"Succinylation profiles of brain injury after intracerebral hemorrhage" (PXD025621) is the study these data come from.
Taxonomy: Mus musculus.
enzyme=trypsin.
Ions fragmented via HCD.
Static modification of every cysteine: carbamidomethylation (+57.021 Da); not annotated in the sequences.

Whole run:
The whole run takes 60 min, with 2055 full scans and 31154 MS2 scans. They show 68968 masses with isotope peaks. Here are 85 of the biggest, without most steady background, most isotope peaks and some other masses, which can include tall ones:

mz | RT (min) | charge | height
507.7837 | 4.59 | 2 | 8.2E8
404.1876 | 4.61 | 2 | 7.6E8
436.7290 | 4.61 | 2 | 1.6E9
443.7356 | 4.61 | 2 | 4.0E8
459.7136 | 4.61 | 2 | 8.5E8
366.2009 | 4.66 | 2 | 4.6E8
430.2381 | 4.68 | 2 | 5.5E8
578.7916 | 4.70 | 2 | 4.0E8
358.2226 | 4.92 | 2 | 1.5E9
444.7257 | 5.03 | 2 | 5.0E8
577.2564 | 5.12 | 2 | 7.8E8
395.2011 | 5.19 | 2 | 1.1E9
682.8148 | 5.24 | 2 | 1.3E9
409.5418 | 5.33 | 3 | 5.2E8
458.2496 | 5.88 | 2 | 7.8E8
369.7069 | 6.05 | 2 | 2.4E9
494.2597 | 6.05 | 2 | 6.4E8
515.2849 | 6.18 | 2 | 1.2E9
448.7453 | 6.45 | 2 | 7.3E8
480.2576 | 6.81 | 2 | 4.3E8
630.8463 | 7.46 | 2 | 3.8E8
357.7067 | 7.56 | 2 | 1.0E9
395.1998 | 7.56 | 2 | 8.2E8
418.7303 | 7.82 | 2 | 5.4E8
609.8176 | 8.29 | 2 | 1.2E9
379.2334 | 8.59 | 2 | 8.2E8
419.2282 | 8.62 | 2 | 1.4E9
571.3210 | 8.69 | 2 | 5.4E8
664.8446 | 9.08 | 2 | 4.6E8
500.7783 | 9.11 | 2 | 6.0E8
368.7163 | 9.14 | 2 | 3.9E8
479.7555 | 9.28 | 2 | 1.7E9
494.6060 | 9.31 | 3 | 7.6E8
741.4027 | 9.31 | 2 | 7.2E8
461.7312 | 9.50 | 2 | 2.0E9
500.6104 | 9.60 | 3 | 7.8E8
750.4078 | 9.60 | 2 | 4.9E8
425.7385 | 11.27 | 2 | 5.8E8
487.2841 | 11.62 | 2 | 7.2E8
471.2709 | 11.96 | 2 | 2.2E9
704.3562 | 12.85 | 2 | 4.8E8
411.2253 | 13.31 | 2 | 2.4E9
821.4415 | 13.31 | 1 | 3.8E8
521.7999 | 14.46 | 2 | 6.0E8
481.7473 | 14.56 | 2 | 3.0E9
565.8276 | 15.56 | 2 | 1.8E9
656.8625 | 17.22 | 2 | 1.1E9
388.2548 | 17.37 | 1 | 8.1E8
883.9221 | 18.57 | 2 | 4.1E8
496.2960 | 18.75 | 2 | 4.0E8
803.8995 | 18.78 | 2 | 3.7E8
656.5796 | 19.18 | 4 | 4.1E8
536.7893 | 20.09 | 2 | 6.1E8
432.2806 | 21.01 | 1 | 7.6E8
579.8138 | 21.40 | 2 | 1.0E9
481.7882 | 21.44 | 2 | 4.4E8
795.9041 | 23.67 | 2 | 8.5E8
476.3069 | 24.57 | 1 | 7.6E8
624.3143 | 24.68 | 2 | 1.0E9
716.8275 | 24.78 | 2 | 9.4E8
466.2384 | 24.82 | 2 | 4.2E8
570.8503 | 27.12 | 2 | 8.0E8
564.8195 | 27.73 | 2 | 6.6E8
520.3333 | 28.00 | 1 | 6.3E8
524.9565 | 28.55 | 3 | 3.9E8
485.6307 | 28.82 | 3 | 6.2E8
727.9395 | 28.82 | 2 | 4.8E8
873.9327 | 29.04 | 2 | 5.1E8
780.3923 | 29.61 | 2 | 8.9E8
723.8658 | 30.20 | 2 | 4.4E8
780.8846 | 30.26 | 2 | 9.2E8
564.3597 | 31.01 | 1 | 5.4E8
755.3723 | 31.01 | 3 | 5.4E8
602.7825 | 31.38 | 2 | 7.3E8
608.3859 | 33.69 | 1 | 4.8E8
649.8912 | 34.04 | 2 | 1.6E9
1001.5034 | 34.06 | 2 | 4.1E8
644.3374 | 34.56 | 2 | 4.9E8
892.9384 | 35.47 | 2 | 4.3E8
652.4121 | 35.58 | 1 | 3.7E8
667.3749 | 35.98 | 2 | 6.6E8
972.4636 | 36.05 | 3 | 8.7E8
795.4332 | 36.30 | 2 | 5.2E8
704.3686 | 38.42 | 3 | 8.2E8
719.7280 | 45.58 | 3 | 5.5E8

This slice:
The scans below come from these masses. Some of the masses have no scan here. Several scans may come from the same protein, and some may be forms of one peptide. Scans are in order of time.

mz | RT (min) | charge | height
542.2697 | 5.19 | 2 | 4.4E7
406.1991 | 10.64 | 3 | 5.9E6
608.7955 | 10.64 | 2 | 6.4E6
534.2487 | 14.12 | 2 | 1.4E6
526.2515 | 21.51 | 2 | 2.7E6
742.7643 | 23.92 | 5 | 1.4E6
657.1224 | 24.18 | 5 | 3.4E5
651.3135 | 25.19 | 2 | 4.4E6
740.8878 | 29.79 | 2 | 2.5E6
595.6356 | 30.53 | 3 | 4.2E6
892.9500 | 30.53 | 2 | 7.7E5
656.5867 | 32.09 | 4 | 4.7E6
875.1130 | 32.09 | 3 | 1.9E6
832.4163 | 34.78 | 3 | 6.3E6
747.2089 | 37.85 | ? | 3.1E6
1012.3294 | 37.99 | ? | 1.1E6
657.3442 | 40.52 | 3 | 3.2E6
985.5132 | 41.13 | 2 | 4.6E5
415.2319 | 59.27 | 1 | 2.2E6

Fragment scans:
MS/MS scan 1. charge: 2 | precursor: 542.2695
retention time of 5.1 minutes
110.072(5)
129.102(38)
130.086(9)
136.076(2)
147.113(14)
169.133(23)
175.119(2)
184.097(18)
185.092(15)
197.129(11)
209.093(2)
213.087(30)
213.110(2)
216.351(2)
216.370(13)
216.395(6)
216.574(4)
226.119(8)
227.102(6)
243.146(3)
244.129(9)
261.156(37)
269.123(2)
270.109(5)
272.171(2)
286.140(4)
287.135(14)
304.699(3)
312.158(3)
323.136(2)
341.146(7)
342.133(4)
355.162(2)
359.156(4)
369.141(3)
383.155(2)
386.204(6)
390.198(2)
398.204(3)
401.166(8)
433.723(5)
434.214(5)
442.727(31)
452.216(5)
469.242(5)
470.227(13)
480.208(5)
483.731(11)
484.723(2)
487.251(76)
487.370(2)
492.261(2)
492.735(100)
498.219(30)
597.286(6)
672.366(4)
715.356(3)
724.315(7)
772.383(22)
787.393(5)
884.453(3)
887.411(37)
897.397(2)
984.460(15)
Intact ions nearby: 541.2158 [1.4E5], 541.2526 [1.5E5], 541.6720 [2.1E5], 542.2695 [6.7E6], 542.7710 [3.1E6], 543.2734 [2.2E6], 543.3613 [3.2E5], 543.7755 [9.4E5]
Top candidate: VPDGK(succ)PENK [99%]
From: Inorganic pyrophosphatase 2, mitochondrial (Ppa2, Q91VM9)
Peak labels:
m/z 129.102: y1-18
m/z 130.086: y1-17
m/z 147.113: y1
m/z 169.133: a2
m/z 185.092: internal PD-28
m/z 197.129: b2
m/z 209.093: internal PE-18
m/z 213.087: internal PD
m/z 227.102: internal PE
m/z 243.146: y2-18
m/z 244.129: y4^2
m/z 261.156: y2
m/z 270.109: internal PDG
m/z 286.140: internal GK(succ)
m/z 312.158: b3
m/z 323.136: internal PEN-18
m/z 341.146: internal PEN
m/z 390.198: y3
m/z 401.166: internal DGK(succ)
m/z 469.242: y4-18
m/z 470.227: y4-17
m/z 483.731: y8-18^2
m/z 487.251: y4
m/z 492.735: y8^2
m/z 498.219: internal PDGK(succ)
m/z 597.286: b5
m/z 715.356: y5
m/z 724.315: internal PDGK(succ)PE
m/z 772.383: y6
m/z 887.411: y7
m/z 984.460: y8

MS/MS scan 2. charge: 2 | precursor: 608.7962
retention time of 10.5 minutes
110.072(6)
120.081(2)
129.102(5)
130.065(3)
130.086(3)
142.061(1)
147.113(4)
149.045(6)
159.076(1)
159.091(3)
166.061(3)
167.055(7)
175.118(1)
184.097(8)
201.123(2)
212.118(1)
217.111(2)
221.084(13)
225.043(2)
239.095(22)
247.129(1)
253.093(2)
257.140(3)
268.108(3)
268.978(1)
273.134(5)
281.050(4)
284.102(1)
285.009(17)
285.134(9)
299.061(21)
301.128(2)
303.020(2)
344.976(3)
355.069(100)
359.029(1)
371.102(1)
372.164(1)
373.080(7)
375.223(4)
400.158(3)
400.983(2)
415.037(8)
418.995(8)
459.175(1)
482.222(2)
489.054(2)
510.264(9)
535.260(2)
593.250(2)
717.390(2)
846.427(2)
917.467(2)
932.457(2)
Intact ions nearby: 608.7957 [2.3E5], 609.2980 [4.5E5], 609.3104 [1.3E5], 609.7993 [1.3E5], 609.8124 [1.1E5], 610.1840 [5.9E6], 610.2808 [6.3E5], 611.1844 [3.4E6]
Top candidate: FHDIDDVK(succ)K [90%]
From: Inorganic pyrophosphatase 2, mitochondrial (Ppa2, Q91VM9)
Peak labels:
m/z 110.072: immonium H
m/z 120.081: immonium F
m/z 129.102: y1-18
m/z 130.086: y1-17
m/z 147.113: y1
m/z 257.140: a2
m/z 285.134: b2
m/z 372.164: a3
m/z 375.223: y2
m/z 400.158: b3
m/z 535.260: y8^2
m/z 932.457: y7

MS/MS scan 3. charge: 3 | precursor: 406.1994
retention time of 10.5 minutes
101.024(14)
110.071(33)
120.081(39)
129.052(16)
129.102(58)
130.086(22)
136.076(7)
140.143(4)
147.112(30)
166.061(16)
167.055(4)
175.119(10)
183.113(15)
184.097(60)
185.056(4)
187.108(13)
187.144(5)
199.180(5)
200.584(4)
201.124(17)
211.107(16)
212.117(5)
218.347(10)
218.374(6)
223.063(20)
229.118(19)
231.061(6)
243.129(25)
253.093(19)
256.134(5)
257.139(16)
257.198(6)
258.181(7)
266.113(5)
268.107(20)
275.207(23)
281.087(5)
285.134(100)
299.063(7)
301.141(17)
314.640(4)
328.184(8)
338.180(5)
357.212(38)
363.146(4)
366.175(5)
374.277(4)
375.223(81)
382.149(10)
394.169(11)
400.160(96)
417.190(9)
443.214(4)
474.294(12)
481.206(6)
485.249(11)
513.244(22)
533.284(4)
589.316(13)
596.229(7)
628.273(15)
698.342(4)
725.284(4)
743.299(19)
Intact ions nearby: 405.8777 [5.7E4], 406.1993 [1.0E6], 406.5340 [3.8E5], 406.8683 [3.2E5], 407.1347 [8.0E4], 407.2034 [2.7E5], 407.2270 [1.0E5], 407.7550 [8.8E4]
Same neutral mass as scan 2, in a different charge state and at about the same time. Shared peaks include scan 2's b2, b3, y1 and y2.
Top candidate: FHDIDDVK(succ)K [99%]
From: Inorganic pyrophosphatase 2, mitochondrial (Ppa2, Q91VM9)
Peak labels:
m/z 110.071: immonium H
m/z 120.081: immonium F
m/z 129.102: y1-18
m/z 130.086: y1-17
m/z 147.112: y1
m/z 200.584: b3^2
m/z 201.124: internal DI-28
m/z 229.118: internal DI
m/z 231.061: internal DD
m/z 253.093: internal HD
m/z 257.139: a2
m/z 285.134: b2
m/z 314.640: b5^2
m/z 328.184: internal VK(succ)
m/z 357.212: y2-18
m/z 363.146: b6-18^2
m/z 366.175: internal HDI
m/z 375.223: y2
m/z 382.149: b3-18
m/z 400.160: b3
m/z 443.214: internal DVK(succ)
m/z 474.294: y3
m/z 481.206: internal HDID
m/z 485.249: a4
m/z 513.244: b4
m/z 589.316: y4
m/z 628.273: b5
m/z 725.284: b6-18
m/z 743.299: b6

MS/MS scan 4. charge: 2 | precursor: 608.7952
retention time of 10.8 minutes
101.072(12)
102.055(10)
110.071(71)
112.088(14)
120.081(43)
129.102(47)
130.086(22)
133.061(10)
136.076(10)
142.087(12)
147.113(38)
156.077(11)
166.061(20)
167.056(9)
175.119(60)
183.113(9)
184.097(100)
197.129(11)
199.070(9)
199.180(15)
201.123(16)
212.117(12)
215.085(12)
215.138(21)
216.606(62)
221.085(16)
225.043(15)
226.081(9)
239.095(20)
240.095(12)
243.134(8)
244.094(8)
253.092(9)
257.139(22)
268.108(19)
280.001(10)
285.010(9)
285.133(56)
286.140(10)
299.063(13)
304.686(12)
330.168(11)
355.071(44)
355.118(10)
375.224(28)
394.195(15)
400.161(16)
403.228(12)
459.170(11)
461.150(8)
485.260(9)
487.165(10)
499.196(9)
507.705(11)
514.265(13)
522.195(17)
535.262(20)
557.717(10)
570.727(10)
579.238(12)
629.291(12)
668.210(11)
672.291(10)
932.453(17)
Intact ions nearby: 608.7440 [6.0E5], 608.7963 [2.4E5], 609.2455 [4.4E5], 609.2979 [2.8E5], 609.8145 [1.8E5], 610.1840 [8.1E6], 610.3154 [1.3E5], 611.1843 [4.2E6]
The same neutral mass as scan 3, at another charge and at about the same time. Shared peaks include that scan's b2, b3, y1 and y2.
Top candidate: FHDIDDVK(succ)K [99%]
From: Inorganic pyrophosphatase 2, mitochondrial (Ppa2, Q91VM9)
Peak labels:
m/z 110.071: immonium H
m/z 120.081: immonium F
m/z 129.102: y1-18
m/z 130.086: y1-17
m/z 147.113: y1
m/z 257.139: a2
m/z 285.133: b2
m/z 375.224: y2
m/z 400.161: b3
m/z 459.170: internal DIDD
m/z 535.262: y8^2
m/z 932.453: y7

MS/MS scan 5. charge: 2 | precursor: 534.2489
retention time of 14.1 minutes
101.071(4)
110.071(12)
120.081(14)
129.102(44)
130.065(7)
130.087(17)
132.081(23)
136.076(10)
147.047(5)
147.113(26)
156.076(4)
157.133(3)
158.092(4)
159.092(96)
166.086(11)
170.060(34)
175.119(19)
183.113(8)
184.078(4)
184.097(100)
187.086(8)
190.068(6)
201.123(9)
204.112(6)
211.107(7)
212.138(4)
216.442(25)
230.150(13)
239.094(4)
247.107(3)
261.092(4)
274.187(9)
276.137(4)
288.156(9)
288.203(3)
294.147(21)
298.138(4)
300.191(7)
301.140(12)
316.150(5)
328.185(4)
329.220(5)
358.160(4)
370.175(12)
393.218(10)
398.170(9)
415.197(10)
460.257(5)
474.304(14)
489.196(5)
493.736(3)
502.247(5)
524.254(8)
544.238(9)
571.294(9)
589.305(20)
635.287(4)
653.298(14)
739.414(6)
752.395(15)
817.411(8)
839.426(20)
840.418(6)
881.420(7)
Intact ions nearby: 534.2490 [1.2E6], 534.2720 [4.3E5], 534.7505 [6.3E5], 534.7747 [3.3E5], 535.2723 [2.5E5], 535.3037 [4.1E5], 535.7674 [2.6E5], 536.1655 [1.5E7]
Top candidate: WK(succ)EMVM(ox)K [99%]
From: Inorganic pyrophosphatase 2, mitochondrial (Ppa2, Q91VM9)
Peak labels:
m/z 129.102: y1-18
m/z 130.087: y1-17
m/z 147.113: y1
m/z 159.092: immonium W
m/z 230.150: y2-64
m/z 276.137: y2-18
m/z 294.147: y2
m/z 329.220: y3-64
m/z 393.218: y3
m/z 398.170: b2-17
m/z 415.197: b2
m/z 460.257: y4-64
m/z 502.247: prec-64^2
m/z 524.254: y4
m/z 544.238: b3
m/z 635.287: y5-18
m/z 653.298: y5
m/z 817.411: y6-64
m/z 881.420: y6

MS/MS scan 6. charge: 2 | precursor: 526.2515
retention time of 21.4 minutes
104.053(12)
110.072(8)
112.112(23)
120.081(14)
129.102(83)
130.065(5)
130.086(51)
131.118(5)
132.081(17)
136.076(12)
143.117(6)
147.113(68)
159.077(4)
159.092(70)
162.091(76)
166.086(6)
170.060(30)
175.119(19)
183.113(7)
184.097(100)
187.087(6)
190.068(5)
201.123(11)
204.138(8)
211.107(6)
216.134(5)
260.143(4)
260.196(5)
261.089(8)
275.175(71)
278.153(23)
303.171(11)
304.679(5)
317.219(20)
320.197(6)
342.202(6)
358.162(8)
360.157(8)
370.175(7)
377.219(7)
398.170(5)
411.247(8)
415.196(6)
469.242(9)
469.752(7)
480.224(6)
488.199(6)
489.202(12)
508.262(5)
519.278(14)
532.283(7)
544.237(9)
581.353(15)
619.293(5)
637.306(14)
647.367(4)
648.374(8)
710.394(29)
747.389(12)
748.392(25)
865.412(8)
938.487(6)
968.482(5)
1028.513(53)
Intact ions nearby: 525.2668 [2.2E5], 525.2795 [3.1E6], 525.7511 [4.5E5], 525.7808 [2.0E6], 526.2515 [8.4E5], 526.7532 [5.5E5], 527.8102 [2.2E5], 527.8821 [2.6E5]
Against scan 5, this peptide measures about 15.99 Da lighter. The peaks in common include scan 5's b2, b3 and y1. Moved by the same mass: that scan's y2 to 278.153, y3 to 377.219, y4 to 508.262, y5 to 637.306, y6 to 865.412.
Top candidate: WK(succ)EMVMK [99%]
From: Inorganic pyrophosphatase 2, mitochondrial (Ppa2, Q91VM9)
Peak labels:
m/z 104.053: immonium M
m/z 129.102: y1-18
m/z 130.086: y1-17
m/z 147.113: y1
m/z 159.092: immonium W
m/z 260.143: y2-18
m/z 278.153: y2
m/z 360.157: internal EMV
m/z 377.219: y3
m/z 398.170: b2-17
m/z 415.196: b2
m/z 489.202: internal K(succ)EM
m/z 508.262: y4
m/z 544.237: b3
m/z 619.293: y5-18
m/z 637.306: y5
m/z 865.412: y6

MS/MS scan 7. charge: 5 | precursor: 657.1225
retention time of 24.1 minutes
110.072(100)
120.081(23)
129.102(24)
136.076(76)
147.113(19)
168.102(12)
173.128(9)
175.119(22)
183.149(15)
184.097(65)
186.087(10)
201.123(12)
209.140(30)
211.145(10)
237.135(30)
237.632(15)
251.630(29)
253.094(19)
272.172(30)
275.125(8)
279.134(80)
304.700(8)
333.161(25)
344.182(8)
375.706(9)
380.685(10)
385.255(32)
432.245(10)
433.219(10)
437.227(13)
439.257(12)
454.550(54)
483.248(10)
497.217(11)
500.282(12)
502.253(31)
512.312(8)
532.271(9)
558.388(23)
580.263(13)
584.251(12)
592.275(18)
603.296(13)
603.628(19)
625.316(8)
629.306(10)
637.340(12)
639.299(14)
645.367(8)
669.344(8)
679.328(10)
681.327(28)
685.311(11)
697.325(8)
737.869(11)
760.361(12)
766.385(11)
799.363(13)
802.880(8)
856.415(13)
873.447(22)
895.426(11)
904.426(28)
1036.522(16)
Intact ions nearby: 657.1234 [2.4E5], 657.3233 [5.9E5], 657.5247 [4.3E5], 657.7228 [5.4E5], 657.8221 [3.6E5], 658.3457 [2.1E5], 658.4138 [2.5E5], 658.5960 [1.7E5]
Top candidate: HVAGHYISPFHDIPLK(succ)ADCKEEHDIPR [98%]
From: Inorganic pyrophosphatase 2, mitochondrial (Ppa2, Q91VM9)
Peak labels:
m/z 110.072: immonium H
m/z 120.081: immonium F
m/z 136.076: immonium Y
m/z 173.128: internal IS-28
m/z 175.119: y1
m/z 183.149: internal IP-28
m/z 201.123: internal IS
m/z 209.140: a2
m/z 211.145: internal IP
m/z 237.135: b2
m/z 251.630: b5^2
m/z 253.094: internal HD
m/z 272.172: y2
m/z 333.161: b6^2
m/z 385.255: y3
m/z 433.219: b8^2
m/z 439.257: internal PLK(succ)
m/z 454.550: b12^3
m/z 497.217: internal PFHD
m/z 500.282: y4
m/z 502.253: b5
m/z 592.275: y9^2
m/z 603.296: y14^3
m/z 603.628: y14^3 iso1
m/z 625.316: internal PLK(succ)AD
m/z 637.340: y5
m/z 679.328: y16^3
m/z 681.327: b12^2
m/z 685.311: y11^2
m/z 737.869: b13^2
m/z 766.385: y6
m/z 799.363: y12^2
m/z 895.426: y7
m/z 904.426: y14^2

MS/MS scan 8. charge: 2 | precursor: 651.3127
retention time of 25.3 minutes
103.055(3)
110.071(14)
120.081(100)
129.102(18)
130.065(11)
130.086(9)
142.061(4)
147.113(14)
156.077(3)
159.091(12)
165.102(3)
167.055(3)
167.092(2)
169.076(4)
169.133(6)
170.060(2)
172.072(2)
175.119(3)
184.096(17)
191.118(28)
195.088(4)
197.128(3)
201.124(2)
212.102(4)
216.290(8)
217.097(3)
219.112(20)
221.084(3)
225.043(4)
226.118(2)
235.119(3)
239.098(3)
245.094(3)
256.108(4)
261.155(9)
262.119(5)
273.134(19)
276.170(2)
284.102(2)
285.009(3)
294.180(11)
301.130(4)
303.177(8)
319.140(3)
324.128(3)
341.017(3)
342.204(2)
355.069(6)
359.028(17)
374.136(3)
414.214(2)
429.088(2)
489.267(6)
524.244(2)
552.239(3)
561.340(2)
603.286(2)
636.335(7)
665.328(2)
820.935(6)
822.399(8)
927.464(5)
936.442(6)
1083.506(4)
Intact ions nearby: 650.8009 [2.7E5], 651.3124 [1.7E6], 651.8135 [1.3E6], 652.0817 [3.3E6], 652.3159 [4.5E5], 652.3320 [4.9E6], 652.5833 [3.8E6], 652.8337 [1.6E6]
Top candidate: FAFNGEFK(succ)NK [99%]
From: Inorganic pyrophosphatase 2, mitochondrial (Ppa2, Q91VM9)
Peak labels:
m/z 120.081: immonium F
m/z 129.102: y1-18
m/z 130.086: y1-17
m/z 147.113: y1
m/z 172.072: internal NG
m/z 191.118: a2
m/z 219.112: b2
m/z 261.155: y2
m/z 262.119: internal FN
m/z 319.140: internal FNG
m/z 489.267: y3
m/z 636.335: y4
m/z 822.399: y6
m/z 936.442: y7
m/z 1083.506: y8

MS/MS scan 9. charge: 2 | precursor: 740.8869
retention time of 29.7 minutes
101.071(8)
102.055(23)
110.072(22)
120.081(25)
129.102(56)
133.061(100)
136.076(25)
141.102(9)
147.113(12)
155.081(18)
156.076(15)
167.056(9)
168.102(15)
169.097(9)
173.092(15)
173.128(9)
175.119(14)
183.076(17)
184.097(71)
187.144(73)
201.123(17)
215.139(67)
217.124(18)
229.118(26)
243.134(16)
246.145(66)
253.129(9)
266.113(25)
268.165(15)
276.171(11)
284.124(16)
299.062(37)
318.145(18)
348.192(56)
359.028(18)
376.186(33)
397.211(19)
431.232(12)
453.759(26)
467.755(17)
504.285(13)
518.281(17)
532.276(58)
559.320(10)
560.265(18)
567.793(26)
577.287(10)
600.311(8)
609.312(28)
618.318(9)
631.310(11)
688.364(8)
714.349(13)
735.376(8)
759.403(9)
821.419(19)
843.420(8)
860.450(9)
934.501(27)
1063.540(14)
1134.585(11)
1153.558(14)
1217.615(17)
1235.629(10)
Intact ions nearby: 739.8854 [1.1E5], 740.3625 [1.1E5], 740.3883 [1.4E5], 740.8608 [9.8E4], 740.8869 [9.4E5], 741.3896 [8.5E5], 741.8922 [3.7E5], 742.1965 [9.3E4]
Top candidate: KFK(succ)PGYLEATLN [75%]; alternatively K(succ)FKPGYLEATLN [15%]
From: Inorganic pyrophosphatase 2, mitochondrial (Ppa2, Q91VM9)
Peak labels for the first candidate:
m/z 102.055: immonium E
m/z 120.081: immonium F
m/z 133.061: y1
m/z 136.076: immonium Y
m/z 229.118: y2-17
m/z 246.145: y2
m/z 276.171: b2
m/z 318.145: internal PGY
m/z 431.232: internal PGYL
m/z 467.755: b7^2
m/z 504.285: b3
m/z 532.276: b8^2
m/z 567.793: b9^2
m/z 609.312: b10-18^2
m/z 618.318: b10^2
m/z 631.310: internal PGYLEA
m/z 821.419: b6
m/z 934.501: b7
m/z 1063.540: b8
m/z 1134.585: b9
m/z 1217.615: b10-18
m/z 1235.629: b10

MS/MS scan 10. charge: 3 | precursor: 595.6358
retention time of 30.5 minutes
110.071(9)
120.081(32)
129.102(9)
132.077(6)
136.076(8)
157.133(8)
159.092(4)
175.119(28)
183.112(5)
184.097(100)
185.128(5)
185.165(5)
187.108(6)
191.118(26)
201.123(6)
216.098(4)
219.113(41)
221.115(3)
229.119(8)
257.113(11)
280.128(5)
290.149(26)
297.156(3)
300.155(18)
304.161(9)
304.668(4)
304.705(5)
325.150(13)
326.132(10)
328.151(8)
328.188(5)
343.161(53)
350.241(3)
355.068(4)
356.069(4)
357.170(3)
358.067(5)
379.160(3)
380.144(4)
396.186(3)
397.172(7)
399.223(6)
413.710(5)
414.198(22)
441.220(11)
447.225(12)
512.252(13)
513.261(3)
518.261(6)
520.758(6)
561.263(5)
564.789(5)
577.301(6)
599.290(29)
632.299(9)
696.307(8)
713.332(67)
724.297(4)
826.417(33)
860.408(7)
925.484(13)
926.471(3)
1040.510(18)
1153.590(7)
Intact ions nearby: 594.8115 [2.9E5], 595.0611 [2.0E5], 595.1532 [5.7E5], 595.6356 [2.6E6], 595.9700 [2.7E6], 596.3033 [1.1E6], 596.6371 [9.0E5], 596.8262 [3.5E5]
Top candidate: NK(succ)AFALDVINSAHER [99%]
From: Inorganic pyrophosphatase 2, mitochondrial (Ppa2, Q91VM9)
Peak labels:
m/z 110.071: immonium H
m/z 120.081: immonium F
m/z 157.133: internal AL-28
m/z 175.119: y1
m/z 185.128: internal AL
m/z 191.118: internal AF-28
m/z 201.123: internal LD-28
m/z 219.113: internal AF
m/z 221.115: y3^2
m/z 229.119: internal LD
m/z 290.149: internal AFA
m/z 300.155: internal K(succ)A
m/z 304.161: y2
m/z 325.150: b2-18
m/z 326.132: b2-17
m/z 328.188: internal LDV
m/z 343.161: b2
m/z 357.170: y6^2
m/z 396.186: b3-18
m/z 397.172: b3-17
m/z 399.223: internal ALDV
m/z 413.710: y7^2
m/z 414.198: b3
m/z 441.220: y3
m/z 447.225: internal K(succ)AF
m/z 512.252: y4
m/z 518.261: internal K(succ)AFA
m/z 520.758: y9^2
m/z 561.263: b4
m/z 577.301: y10^2
m/z 599.290: y5
m/z 632.299: b5
m/z 696.307: y6-17
m/z 713.332: y6
m/z 826.417: y7
m/z 860.408: b7
m/z 925.484: y8
m/z 1040.510: y9
m/z 1153.590: y10

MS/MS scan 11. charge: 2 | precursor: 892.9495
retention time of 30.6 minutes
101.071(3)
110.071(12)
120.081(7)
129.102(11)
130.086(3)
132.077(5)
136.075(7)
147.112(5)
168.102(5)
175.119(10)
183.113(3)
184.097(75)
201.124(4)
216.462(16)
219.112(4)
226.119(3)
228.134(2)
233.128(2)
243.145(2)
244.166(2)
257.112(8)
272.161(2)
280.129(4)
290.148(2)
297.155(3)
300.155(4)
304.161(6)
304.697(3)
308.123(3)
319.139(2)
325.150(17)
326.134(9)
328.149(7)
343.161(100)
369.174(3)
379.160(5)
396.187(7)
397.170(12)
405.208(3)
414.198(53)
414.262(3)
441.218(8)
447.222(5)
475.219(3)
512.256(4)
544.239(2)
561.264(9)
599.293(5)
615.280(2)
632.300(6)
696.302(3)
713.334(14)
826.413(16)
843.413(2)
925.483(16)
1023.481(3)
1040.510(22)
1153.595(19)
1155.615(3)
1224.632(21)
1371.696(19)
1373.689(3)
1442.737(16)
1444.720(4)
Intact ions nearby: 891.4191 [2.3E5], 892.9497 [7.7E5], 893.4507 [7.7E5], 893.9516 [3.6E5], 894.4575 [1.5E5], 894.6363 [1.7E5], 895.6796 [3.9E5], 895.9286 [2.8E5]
Same neutral mass as scan 10, at another charge and at about the same time. The peaks in common include scan 10's y3, y4, y5, y6, y7, y8, y9 and y10.
Top candidate: NK(succ)AFALDVINSAHER [99%]
From: Inorganic pyrophosphatase 2, mitochondrial (Ppa2, Q91VM9)
Peak labels:
m/z 110.071: immonium H
m/z 120.081: immonium F
m/z 175.119: y1
m/z 219.112: internal AF
m/z 228.134: internal IN
m/z 272.161: internal K(succ)A-28
m/z 290.148: internal AFA
m/z 300.155: internal K(succ)A
m/z 304.161: y2
m/z 325.150: b2-18
m/z 326.134: b2-17
m/z 343.161: b2
m/z 396.187: b3-18
m/z 397.170: b3-17
m/z 414.198: b3
m/z 441.218: y3
m/z 447.222: internal K(succ)AF
m/z 512.256: y4
m/z 544.239: b4-17
m/z 561.264: b4
m/z 599.293: y5
m/z 615.280: b5-17
m/z 632.300: b5
m/z 696.302: y6-17
m/z 713.334: y6
m/z 826.413: y7
m/z 925.483: y8
m/z 1023.481: y9-17
m/z 1040.510: y9
m/z 1153.595: y10
m/z 1224.632: y11
m/z 1371.696: y12
m/z 1442.737: y13

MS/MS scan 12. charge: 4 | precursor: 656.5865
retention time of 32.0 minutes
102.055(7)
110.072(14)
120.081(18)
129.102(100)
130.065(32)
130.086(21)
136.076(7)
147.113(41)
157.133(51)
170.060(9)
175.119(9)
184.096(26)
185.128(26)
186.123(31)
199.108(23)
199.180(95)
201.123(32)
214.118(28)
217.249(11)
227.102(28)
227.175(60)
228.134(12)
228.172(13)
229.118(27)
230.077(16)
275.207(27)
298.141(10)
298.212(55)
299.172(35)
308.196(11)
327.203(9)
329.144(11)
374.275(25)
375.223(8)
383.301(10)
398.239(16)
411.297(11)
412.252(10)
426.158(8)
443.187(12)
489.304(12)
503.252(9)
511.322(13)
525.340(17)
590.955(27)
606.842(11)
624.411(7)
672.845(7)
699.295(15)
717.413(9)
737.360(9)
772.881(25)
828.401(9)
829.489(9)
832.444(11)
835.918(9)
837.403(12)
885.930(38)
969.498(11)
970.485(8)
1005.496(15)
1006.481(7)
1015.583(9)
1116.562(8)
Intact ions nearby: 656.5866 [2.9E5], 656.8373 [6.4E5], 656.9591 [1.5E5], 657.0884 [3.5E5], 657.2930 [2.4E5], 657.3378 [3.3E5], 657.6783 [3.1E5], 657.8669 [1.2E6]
Top candidate: IIAINVNDPEAEK(succ)FHDIDDVKK [99%]
From: Inorganic pyrophosphatase 2, mitochondrial (Ppa2, Q91VM9)
Peak labels:
m/z 102.055: immonium E
m/z 110.072: immonium H
m/z 120.081: immonium F
m/z 129.102: y1-18
m/z 130.086: y1-17
m/z 147.113: y1
m/z 157.133: internal IA-28
m/z 185.128: internal IA
m/z 186.123: internal NV-28
m/z 199.108: internal PE-28
m/z 199.180: a2
m/z 201.123: internal DI-28
m/z 214.118: internal NV
m/z 227.102: internal PE
m/z 227.175: b2
m/z 228.134: internal IN
m/z 228.172: internal VK
m/z 229.118: internal DI
m/z 230.077: internal ND
m/z 275.207: y2
m/z 298.141: internal PEA
m/z 298.212: b3
m/z 299.172: internal AIN
m/z 327.203: internal INV
m/z 329.144: internal VND
m/z 374.275: y3
m/z 383.301: a4
m/z 398.239: internal AINV
m/z 411.297: b4
m/z 412.252: internal IAIN
m/z 443.187: internal NVND
m/z 489.304: y4
m/z 525.340: b5
m/z 590.955: y14^3
m/z 624.411: b6
m/z 672.845: y10^2
m/z 717.413: y6
m/z 737.360: y11^2
m/z 772.881: y12^2
m/z 828.401: y13-18^2
m/z 832.444: y7
m/z 837.403: y13^2
m/z 885.930: y14^2
m/z 969.498: y8
m/z 1116.562: y9

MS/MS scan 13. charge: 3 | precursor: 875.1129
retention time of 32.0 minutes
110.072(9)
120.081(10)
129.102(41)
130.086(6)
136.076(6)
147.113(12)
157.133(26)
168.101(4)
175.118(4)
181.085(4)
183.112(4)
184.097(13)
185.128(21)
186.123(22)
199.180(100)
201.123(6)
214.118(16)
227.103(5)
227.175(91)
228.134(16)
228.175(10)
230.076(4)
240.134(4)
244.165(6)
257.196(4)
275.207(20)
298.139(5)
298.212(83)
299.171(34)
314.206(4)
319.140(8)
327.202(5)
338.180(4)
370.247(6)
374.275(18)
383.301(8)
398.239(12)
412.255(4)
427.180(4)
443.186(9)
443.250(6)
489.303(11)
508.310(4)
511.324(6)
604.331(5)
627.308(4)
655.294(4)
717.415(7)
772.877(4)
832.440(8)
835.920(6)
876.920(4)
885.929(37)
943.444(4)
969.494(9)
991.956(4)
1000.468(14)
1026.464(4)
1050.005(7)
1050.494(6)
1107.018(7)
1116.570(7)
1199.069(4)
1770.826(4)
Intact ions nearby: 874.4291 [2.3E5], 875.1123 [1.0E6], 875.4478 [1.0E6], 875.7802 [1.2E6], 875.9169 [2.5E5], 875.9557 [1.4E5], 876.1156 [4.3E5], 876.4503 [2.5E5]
Same neutral mass as scan 12, at another charge and at about the same time. The peaks in common include scan 12's y3, y4, y6, y7, y8, y9, y12^2 and y14^2.
Top candidate: IIAINVNDPEAEK(succ)FHDIDDVKK [99%]
From: Inorganic pyrophosphatase 2, mitochondrial (Ppa2, Q91VM9)
Peak labels:
m/z 110.072: immonium H
m/z 120.081: immonium F
m/z 129.102: y1-18
m/z 130.086: y1-17
m/z 147.113: y1
m/z 157.133: internal IA-28
m/z 185.128: internal IA
m/z 186.123: internal NV-28
m/z 199.180: a2
m/z 214.118: internal NV
m/z 227.103: internal PE
m/z 227.175: b2
m/z 228.134: internal IN
m/z 230.076: internal ND
m/z 257.196: y2-18
m/z 275.207: y2
m/z 298.139: internal PEA
m/z 298.212: b3
m/z 299.171: internal AIN
m/z 327.202: internal INV
m/z 374.275: y3
m/z 398.239: internal AINV
m/z 412.255: internal IAIN
m/z 427.180: internal PEAE
m/z 443.186: internal NVND
m/z 489.303: y4
m/z 508.310: b5-17
m/z 604.331: y5
m/z 655.294: internal PEAEK(succ)
m/z 717.415: y6
m/z 772.877: y12^2
m/z 832.440: y7
m/z 876.920: y14-18^2
m/z 885.929: y14^2
m/z 943.444: y15^2
m/z 969.494: y8
m/z 991.956: y16-17^2
m/z 1000.468: y16^2
m/z 1050.005: y17^2
m/z 1107.018: y18^2
m/z 1116.570: y9
m/z 1199.069: y20^2

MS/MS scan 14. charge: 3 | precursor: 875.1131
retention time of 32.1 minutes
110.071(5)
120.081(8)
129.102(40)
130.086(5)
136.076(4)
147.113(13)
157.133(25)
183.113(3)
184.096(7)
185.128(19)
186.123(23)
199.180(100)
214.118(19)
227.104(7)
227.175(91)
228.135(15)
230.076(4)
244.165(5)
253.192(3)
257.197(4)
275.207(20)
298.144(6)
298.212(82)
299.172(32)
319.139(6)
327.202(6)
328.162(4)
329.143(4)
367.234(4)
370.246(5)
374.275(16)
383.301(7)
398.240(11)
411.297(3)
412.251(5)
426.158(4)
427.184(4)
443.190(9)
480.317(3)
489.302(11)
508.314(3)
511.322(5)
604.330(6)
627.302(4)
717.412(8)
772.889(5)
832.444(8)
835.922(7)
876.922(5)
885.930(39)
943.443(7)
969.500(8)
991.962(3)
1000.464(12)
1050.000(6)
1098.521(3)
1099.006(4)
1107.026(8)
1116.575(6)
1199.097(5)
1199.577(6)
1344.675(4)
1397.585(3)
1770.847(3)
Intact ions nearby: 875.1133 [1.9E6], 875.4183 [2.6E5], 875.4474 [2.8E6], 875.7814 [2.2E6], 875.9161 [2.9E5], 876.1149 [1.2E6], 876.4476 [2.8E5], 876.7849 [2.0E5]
Same neutral mass as scan 12, at another charge and at about the same time. The peaks in common include that scan's y3, y4, y6, y7, y8, y9, y12^2 and y14^2.
Top candidate: IIAINVNDPEAEK(succ)FHDIDDVKK [99%]
From: Inorganic pyrophosphatase 2, mitochondrial (Ppa2, Q91VM9)
Peak labels:
m/z 110.071: immonium H
m/z 120.081: immonium F
m/z 129.102: y1-18
m/z 130.086: y1-17
m/z 147.113: y1
m/z 157.133: internal IA-28
m/z 185.128: internal IA
m/z 186.123: internal NV-28
m/z 199.180: a2
m/z 214.118: internal NV
m/z 227.104: internal PE
m/z 227.175: b2
m/z 228.135: internal IN
m/z 230.076: internal ND
m/z 257.197: y2-18
m/z 275.207: y2
m/z 298.212: b3
m/z 299.172: internal AIN
m/z 327.202: internal INV
m/z 328.162: internal NVN
m/z 329.143: internal VND
m/z 374.275: y3
m/z 383.301: a4
m/z 398.240: internal AINV
m/z 411.297: b4
m/z 427.184: internal PEAE
m/z 443.190: internal NVND
m/z 489.302: y4
m/z 508.314: b5-17
m/z 604.330: y5
m/z 717.412: y6
m/z 772.889: y12^2
m/z 832.444: y7
m/z 876.922: y14-18^2
m/z 885.930: y14^2
m/z 943.443: y15^2
m/z 969.500: y8
m/z 1000.464: y16^2
m/z 1050.000: y17^2
m/z 1107.026: y18^2
m/z 1116.575: y9
m/z 1344.675: y10
m/z 1770.847: y14

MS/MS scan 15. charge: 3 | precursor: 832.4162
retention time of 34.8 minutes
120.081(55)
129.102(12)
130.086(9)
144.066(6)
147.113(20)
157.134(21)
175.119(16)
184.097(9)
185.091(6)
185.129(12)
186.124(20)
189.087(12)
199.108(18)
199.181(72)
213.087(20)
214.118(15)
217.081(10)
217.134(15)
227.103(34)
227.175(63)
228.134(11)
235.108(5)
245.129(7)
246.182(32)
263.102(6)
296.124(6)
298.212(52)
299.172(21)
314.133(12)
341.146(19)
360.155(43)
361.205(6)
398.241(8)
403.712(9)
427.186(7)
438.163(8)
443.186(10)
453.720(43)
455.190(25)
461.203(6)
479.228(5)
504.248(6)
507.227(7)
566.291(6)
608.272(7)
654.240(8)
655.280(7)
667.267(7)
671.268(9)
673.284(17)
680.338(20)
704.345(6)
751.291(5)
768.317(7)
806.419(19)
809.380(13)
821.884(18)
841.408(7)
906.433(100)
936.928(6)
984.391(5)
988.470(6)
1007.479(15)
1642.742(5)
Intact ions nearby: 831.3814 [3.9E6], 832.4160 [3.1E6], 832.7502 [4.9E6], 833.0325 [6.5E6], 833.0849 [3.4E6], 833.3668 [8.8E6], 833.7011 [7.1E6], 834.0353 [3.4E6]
Against scan 13, the neutral mass is about 128.09 Da lighter. The peaks in common include that scan's b2, b3 and y1. Moved by the same mass: that scan's y3 to 246.182 (y2 here), y4 to 361.205 (y3 here), y7 to 704.345 (y6 here), y8 to 841.408 (y7 here), y9 to 988.470 (y8 here).
Top candidate: IIAINVNDPEAEK(succ)FHDIDDVK [90%]
From: Inorganic pyrophosphatase 2, mitochondrial (Ppa2, Q91VM9)
Peak labels:
m/z 120.081: immonium F
m/z 129.102: y1-18
m/z 130.086: y1-17
m/z 147.113: y1
m/z 199.181: a2
m/z 227.175: b2
m/z 246.182: y2
m/z 298.212: b3
m/z 299.172: internal AIN
m/z 361.205: y3
m/z 398.241: internal AINV
m/z 443.186: internal NVND
m/z 704.345: y6
m/z 821.884: y13^2
m/z 841.408: y7
m/z 988.470: y8

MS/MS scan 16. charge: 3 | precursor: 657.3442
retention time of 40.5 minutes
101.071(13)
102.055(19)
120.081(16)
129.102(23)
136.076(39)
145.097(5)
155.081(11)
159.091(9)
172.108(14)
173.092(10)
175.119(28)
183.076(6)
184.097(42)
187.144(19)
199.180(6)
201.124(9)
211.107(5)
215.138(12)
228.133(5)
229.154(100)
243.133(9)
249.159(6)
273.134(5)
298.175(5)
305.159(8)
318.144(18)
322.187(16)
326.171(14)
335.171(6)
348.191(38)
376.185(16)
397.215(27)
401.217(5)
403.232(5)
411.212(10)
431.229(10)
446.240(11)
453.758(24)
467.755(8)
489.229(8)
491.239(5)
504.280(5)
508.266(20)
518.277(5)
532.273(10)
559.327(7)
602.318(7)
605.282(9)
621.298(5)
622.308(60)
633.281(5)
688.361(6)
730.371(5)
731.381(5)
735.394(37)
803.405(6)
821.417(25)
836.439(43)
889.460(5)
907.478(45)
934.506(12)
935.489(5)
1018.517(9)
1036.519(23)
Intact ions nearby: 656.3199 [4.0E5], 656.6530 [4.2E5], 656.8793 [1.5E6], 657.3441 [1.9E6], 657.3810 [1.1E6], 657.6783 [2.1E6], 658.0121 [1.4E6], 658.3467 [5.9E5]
Top candidate: K(succ)FKPGYLEATLNWFR [70%]; alternatively KFK(succ)PGYLEATLNWFR [30%]
From: Inorganic pyrophosphatase 2, mitochondrial (Ppa2, Q91VM9)
Peak labels for the first candidate:
m/z 102.055: immonium E
m/z 120.081: immonium F
m/z 136.076: immonium Y
m/z 145.097: internal AT-28
m/z 155.081: internal PG
m/z 159.091: immonium W
m/z 173.092: internal AT
m/z 175.119: y1
m/z 187.144: internal TL-28
m/z 201.124: a1
m/z 215.138: internal TL
m/z 228.133: internal LN
m/z 243.133: internal LE
m/z 305.159: y2-17
m/z 318.144: internal PGY
m/z 322.187: y2
m/z 348.191: a2
m/z 376.185: b2
m/z 411.212: b6^2
m/z 431.229: internal PGYL
m/z 446.240: internal KPGY
m/z 467.755: b7^2
m/z 491.239: y3-17
m/z 504.280: b3
m/z 508.266: y3
m/z 532.273: b8^2
m/z 605.282: y4-17
m/z 622.308: y4
m/z 735.394: y5
m/z 803.405: b6-18
m/z 821.417: b6
m/z 836.439: y6
m/z 889.460: y7-18
m/z 907.478: y7
m/z 934.506: b7
m/z 1018.517: y8-18
m/z 1036.519: y8

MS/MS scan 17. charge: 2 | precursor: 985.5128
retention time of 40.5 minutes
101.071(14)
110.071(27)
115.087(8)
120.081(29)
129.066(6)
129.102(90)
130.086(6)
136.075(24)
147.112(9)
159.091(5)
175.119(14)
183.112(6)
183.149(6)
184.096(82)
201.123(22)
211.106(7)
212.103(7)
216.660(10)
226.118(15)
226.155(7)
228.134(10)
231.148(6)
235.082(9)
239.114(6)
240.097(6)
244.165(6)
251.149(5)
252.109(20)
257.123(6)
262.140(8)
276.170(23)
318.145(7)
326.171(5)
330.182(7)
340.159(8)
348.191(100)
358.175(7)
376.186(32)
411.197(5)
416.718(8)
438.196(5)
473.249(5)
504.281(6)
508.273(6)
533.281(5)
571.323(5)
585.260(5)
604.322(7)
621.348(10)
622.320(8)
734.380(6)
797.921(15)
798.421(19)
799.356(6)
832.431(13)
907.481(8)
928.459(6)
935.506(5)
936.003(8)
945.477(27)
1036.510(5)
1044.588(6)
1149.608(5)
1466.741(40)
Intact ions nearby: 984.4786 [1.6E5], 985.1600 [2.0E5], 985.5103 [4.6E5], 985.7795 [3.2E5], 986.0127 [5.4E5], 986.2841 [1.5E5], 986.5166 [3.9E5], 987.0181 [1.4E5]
Top candidate: K(succ)FKPGYLEATLNWFR [98%]
From: Inorganic pyrophosphatase 2, mitochondrial (Ppa2, Q91VM9)
Peak labels:
m/z 120.081: immonium F
m/z 136.075: immonium Y
m/z 159.091: immonium W
m/z 175.119: y1
m/z 201.123: a1
m/z 318.145: internal PGY
m/z 348.191: a2
m/z 358.175: b2-18
m/z 376.186: b2
m/z 504.281: b3
m/z 508.273: y3
m/z 622.320: y4
m/z 797.921: y13^2
m/z 798.421: y13^2 iso1
m/z 907.481: y7
m/z 1036.510: y8
m/z 1149.608: y9
m/z 1466.741: y12

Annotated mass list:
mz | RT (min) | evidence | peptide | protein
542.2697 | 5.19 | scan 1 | VPDGK(succ)PENK | Ppa2
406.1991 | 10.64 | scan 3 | FHDIDDVK(succ)K | Ppa2
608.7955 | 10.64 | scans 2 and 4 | FHDIDDVK(succ)K | Ppa2
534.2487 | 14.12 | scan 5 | WK(succ)EMVM(ox)K | Ppa2
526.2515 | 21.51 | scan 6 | WK(succ)EMVMK | Ppa2
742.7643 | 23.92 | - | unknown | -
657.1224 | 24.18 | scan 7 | HVAGHYISPFHDIPLK(succ)ADCKEEHDIPR | Ppa2
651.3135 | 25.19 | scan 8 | FAFNGEFK(succ)NK | Ppa2
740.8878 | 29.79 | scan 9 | KFK(succ)PGYLEATLN (site uncertain) | Ppa2
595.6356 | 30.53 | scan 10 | NK(succ)AFALDVINSAHER | Ppa2
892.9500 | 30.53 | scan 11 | NK(succ)AFALDVINSAHER | Ppa2
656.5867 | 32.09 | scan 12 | IIAINVNDPEAEK(succ)FHDIDDVKK | Ppa2
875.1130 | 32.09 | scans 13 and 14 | IIAINVNDPEAEK(succ)FHDIDDVKK | Ppa2
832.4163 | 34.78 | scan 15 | IIAINVNDPEAEK(succ)FHDIDDVK | Ppa2
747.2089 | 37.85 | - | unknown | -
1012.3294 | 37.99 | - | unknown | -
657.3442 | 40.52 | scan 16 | K(succ)FKPGYLEATLNWFR (site uncertain) | Ppa2
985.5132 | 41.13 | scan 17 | K(succ)FKPGYLEATLNWFR | Ppa2
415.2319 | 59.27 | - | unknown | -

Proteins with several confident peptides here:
- Scans 1, 2, 3, 4, 5, 6, 7, 8, 9, 10, 11, 12, 13, 14, 15, 16 and 17: 10 peptides of Inorganic pyrophosphatase 2, mitochondrial (Ppa2, Q91VM9). These scans cover residues 49-75, 199-234 and 238-276 of its 330 residues.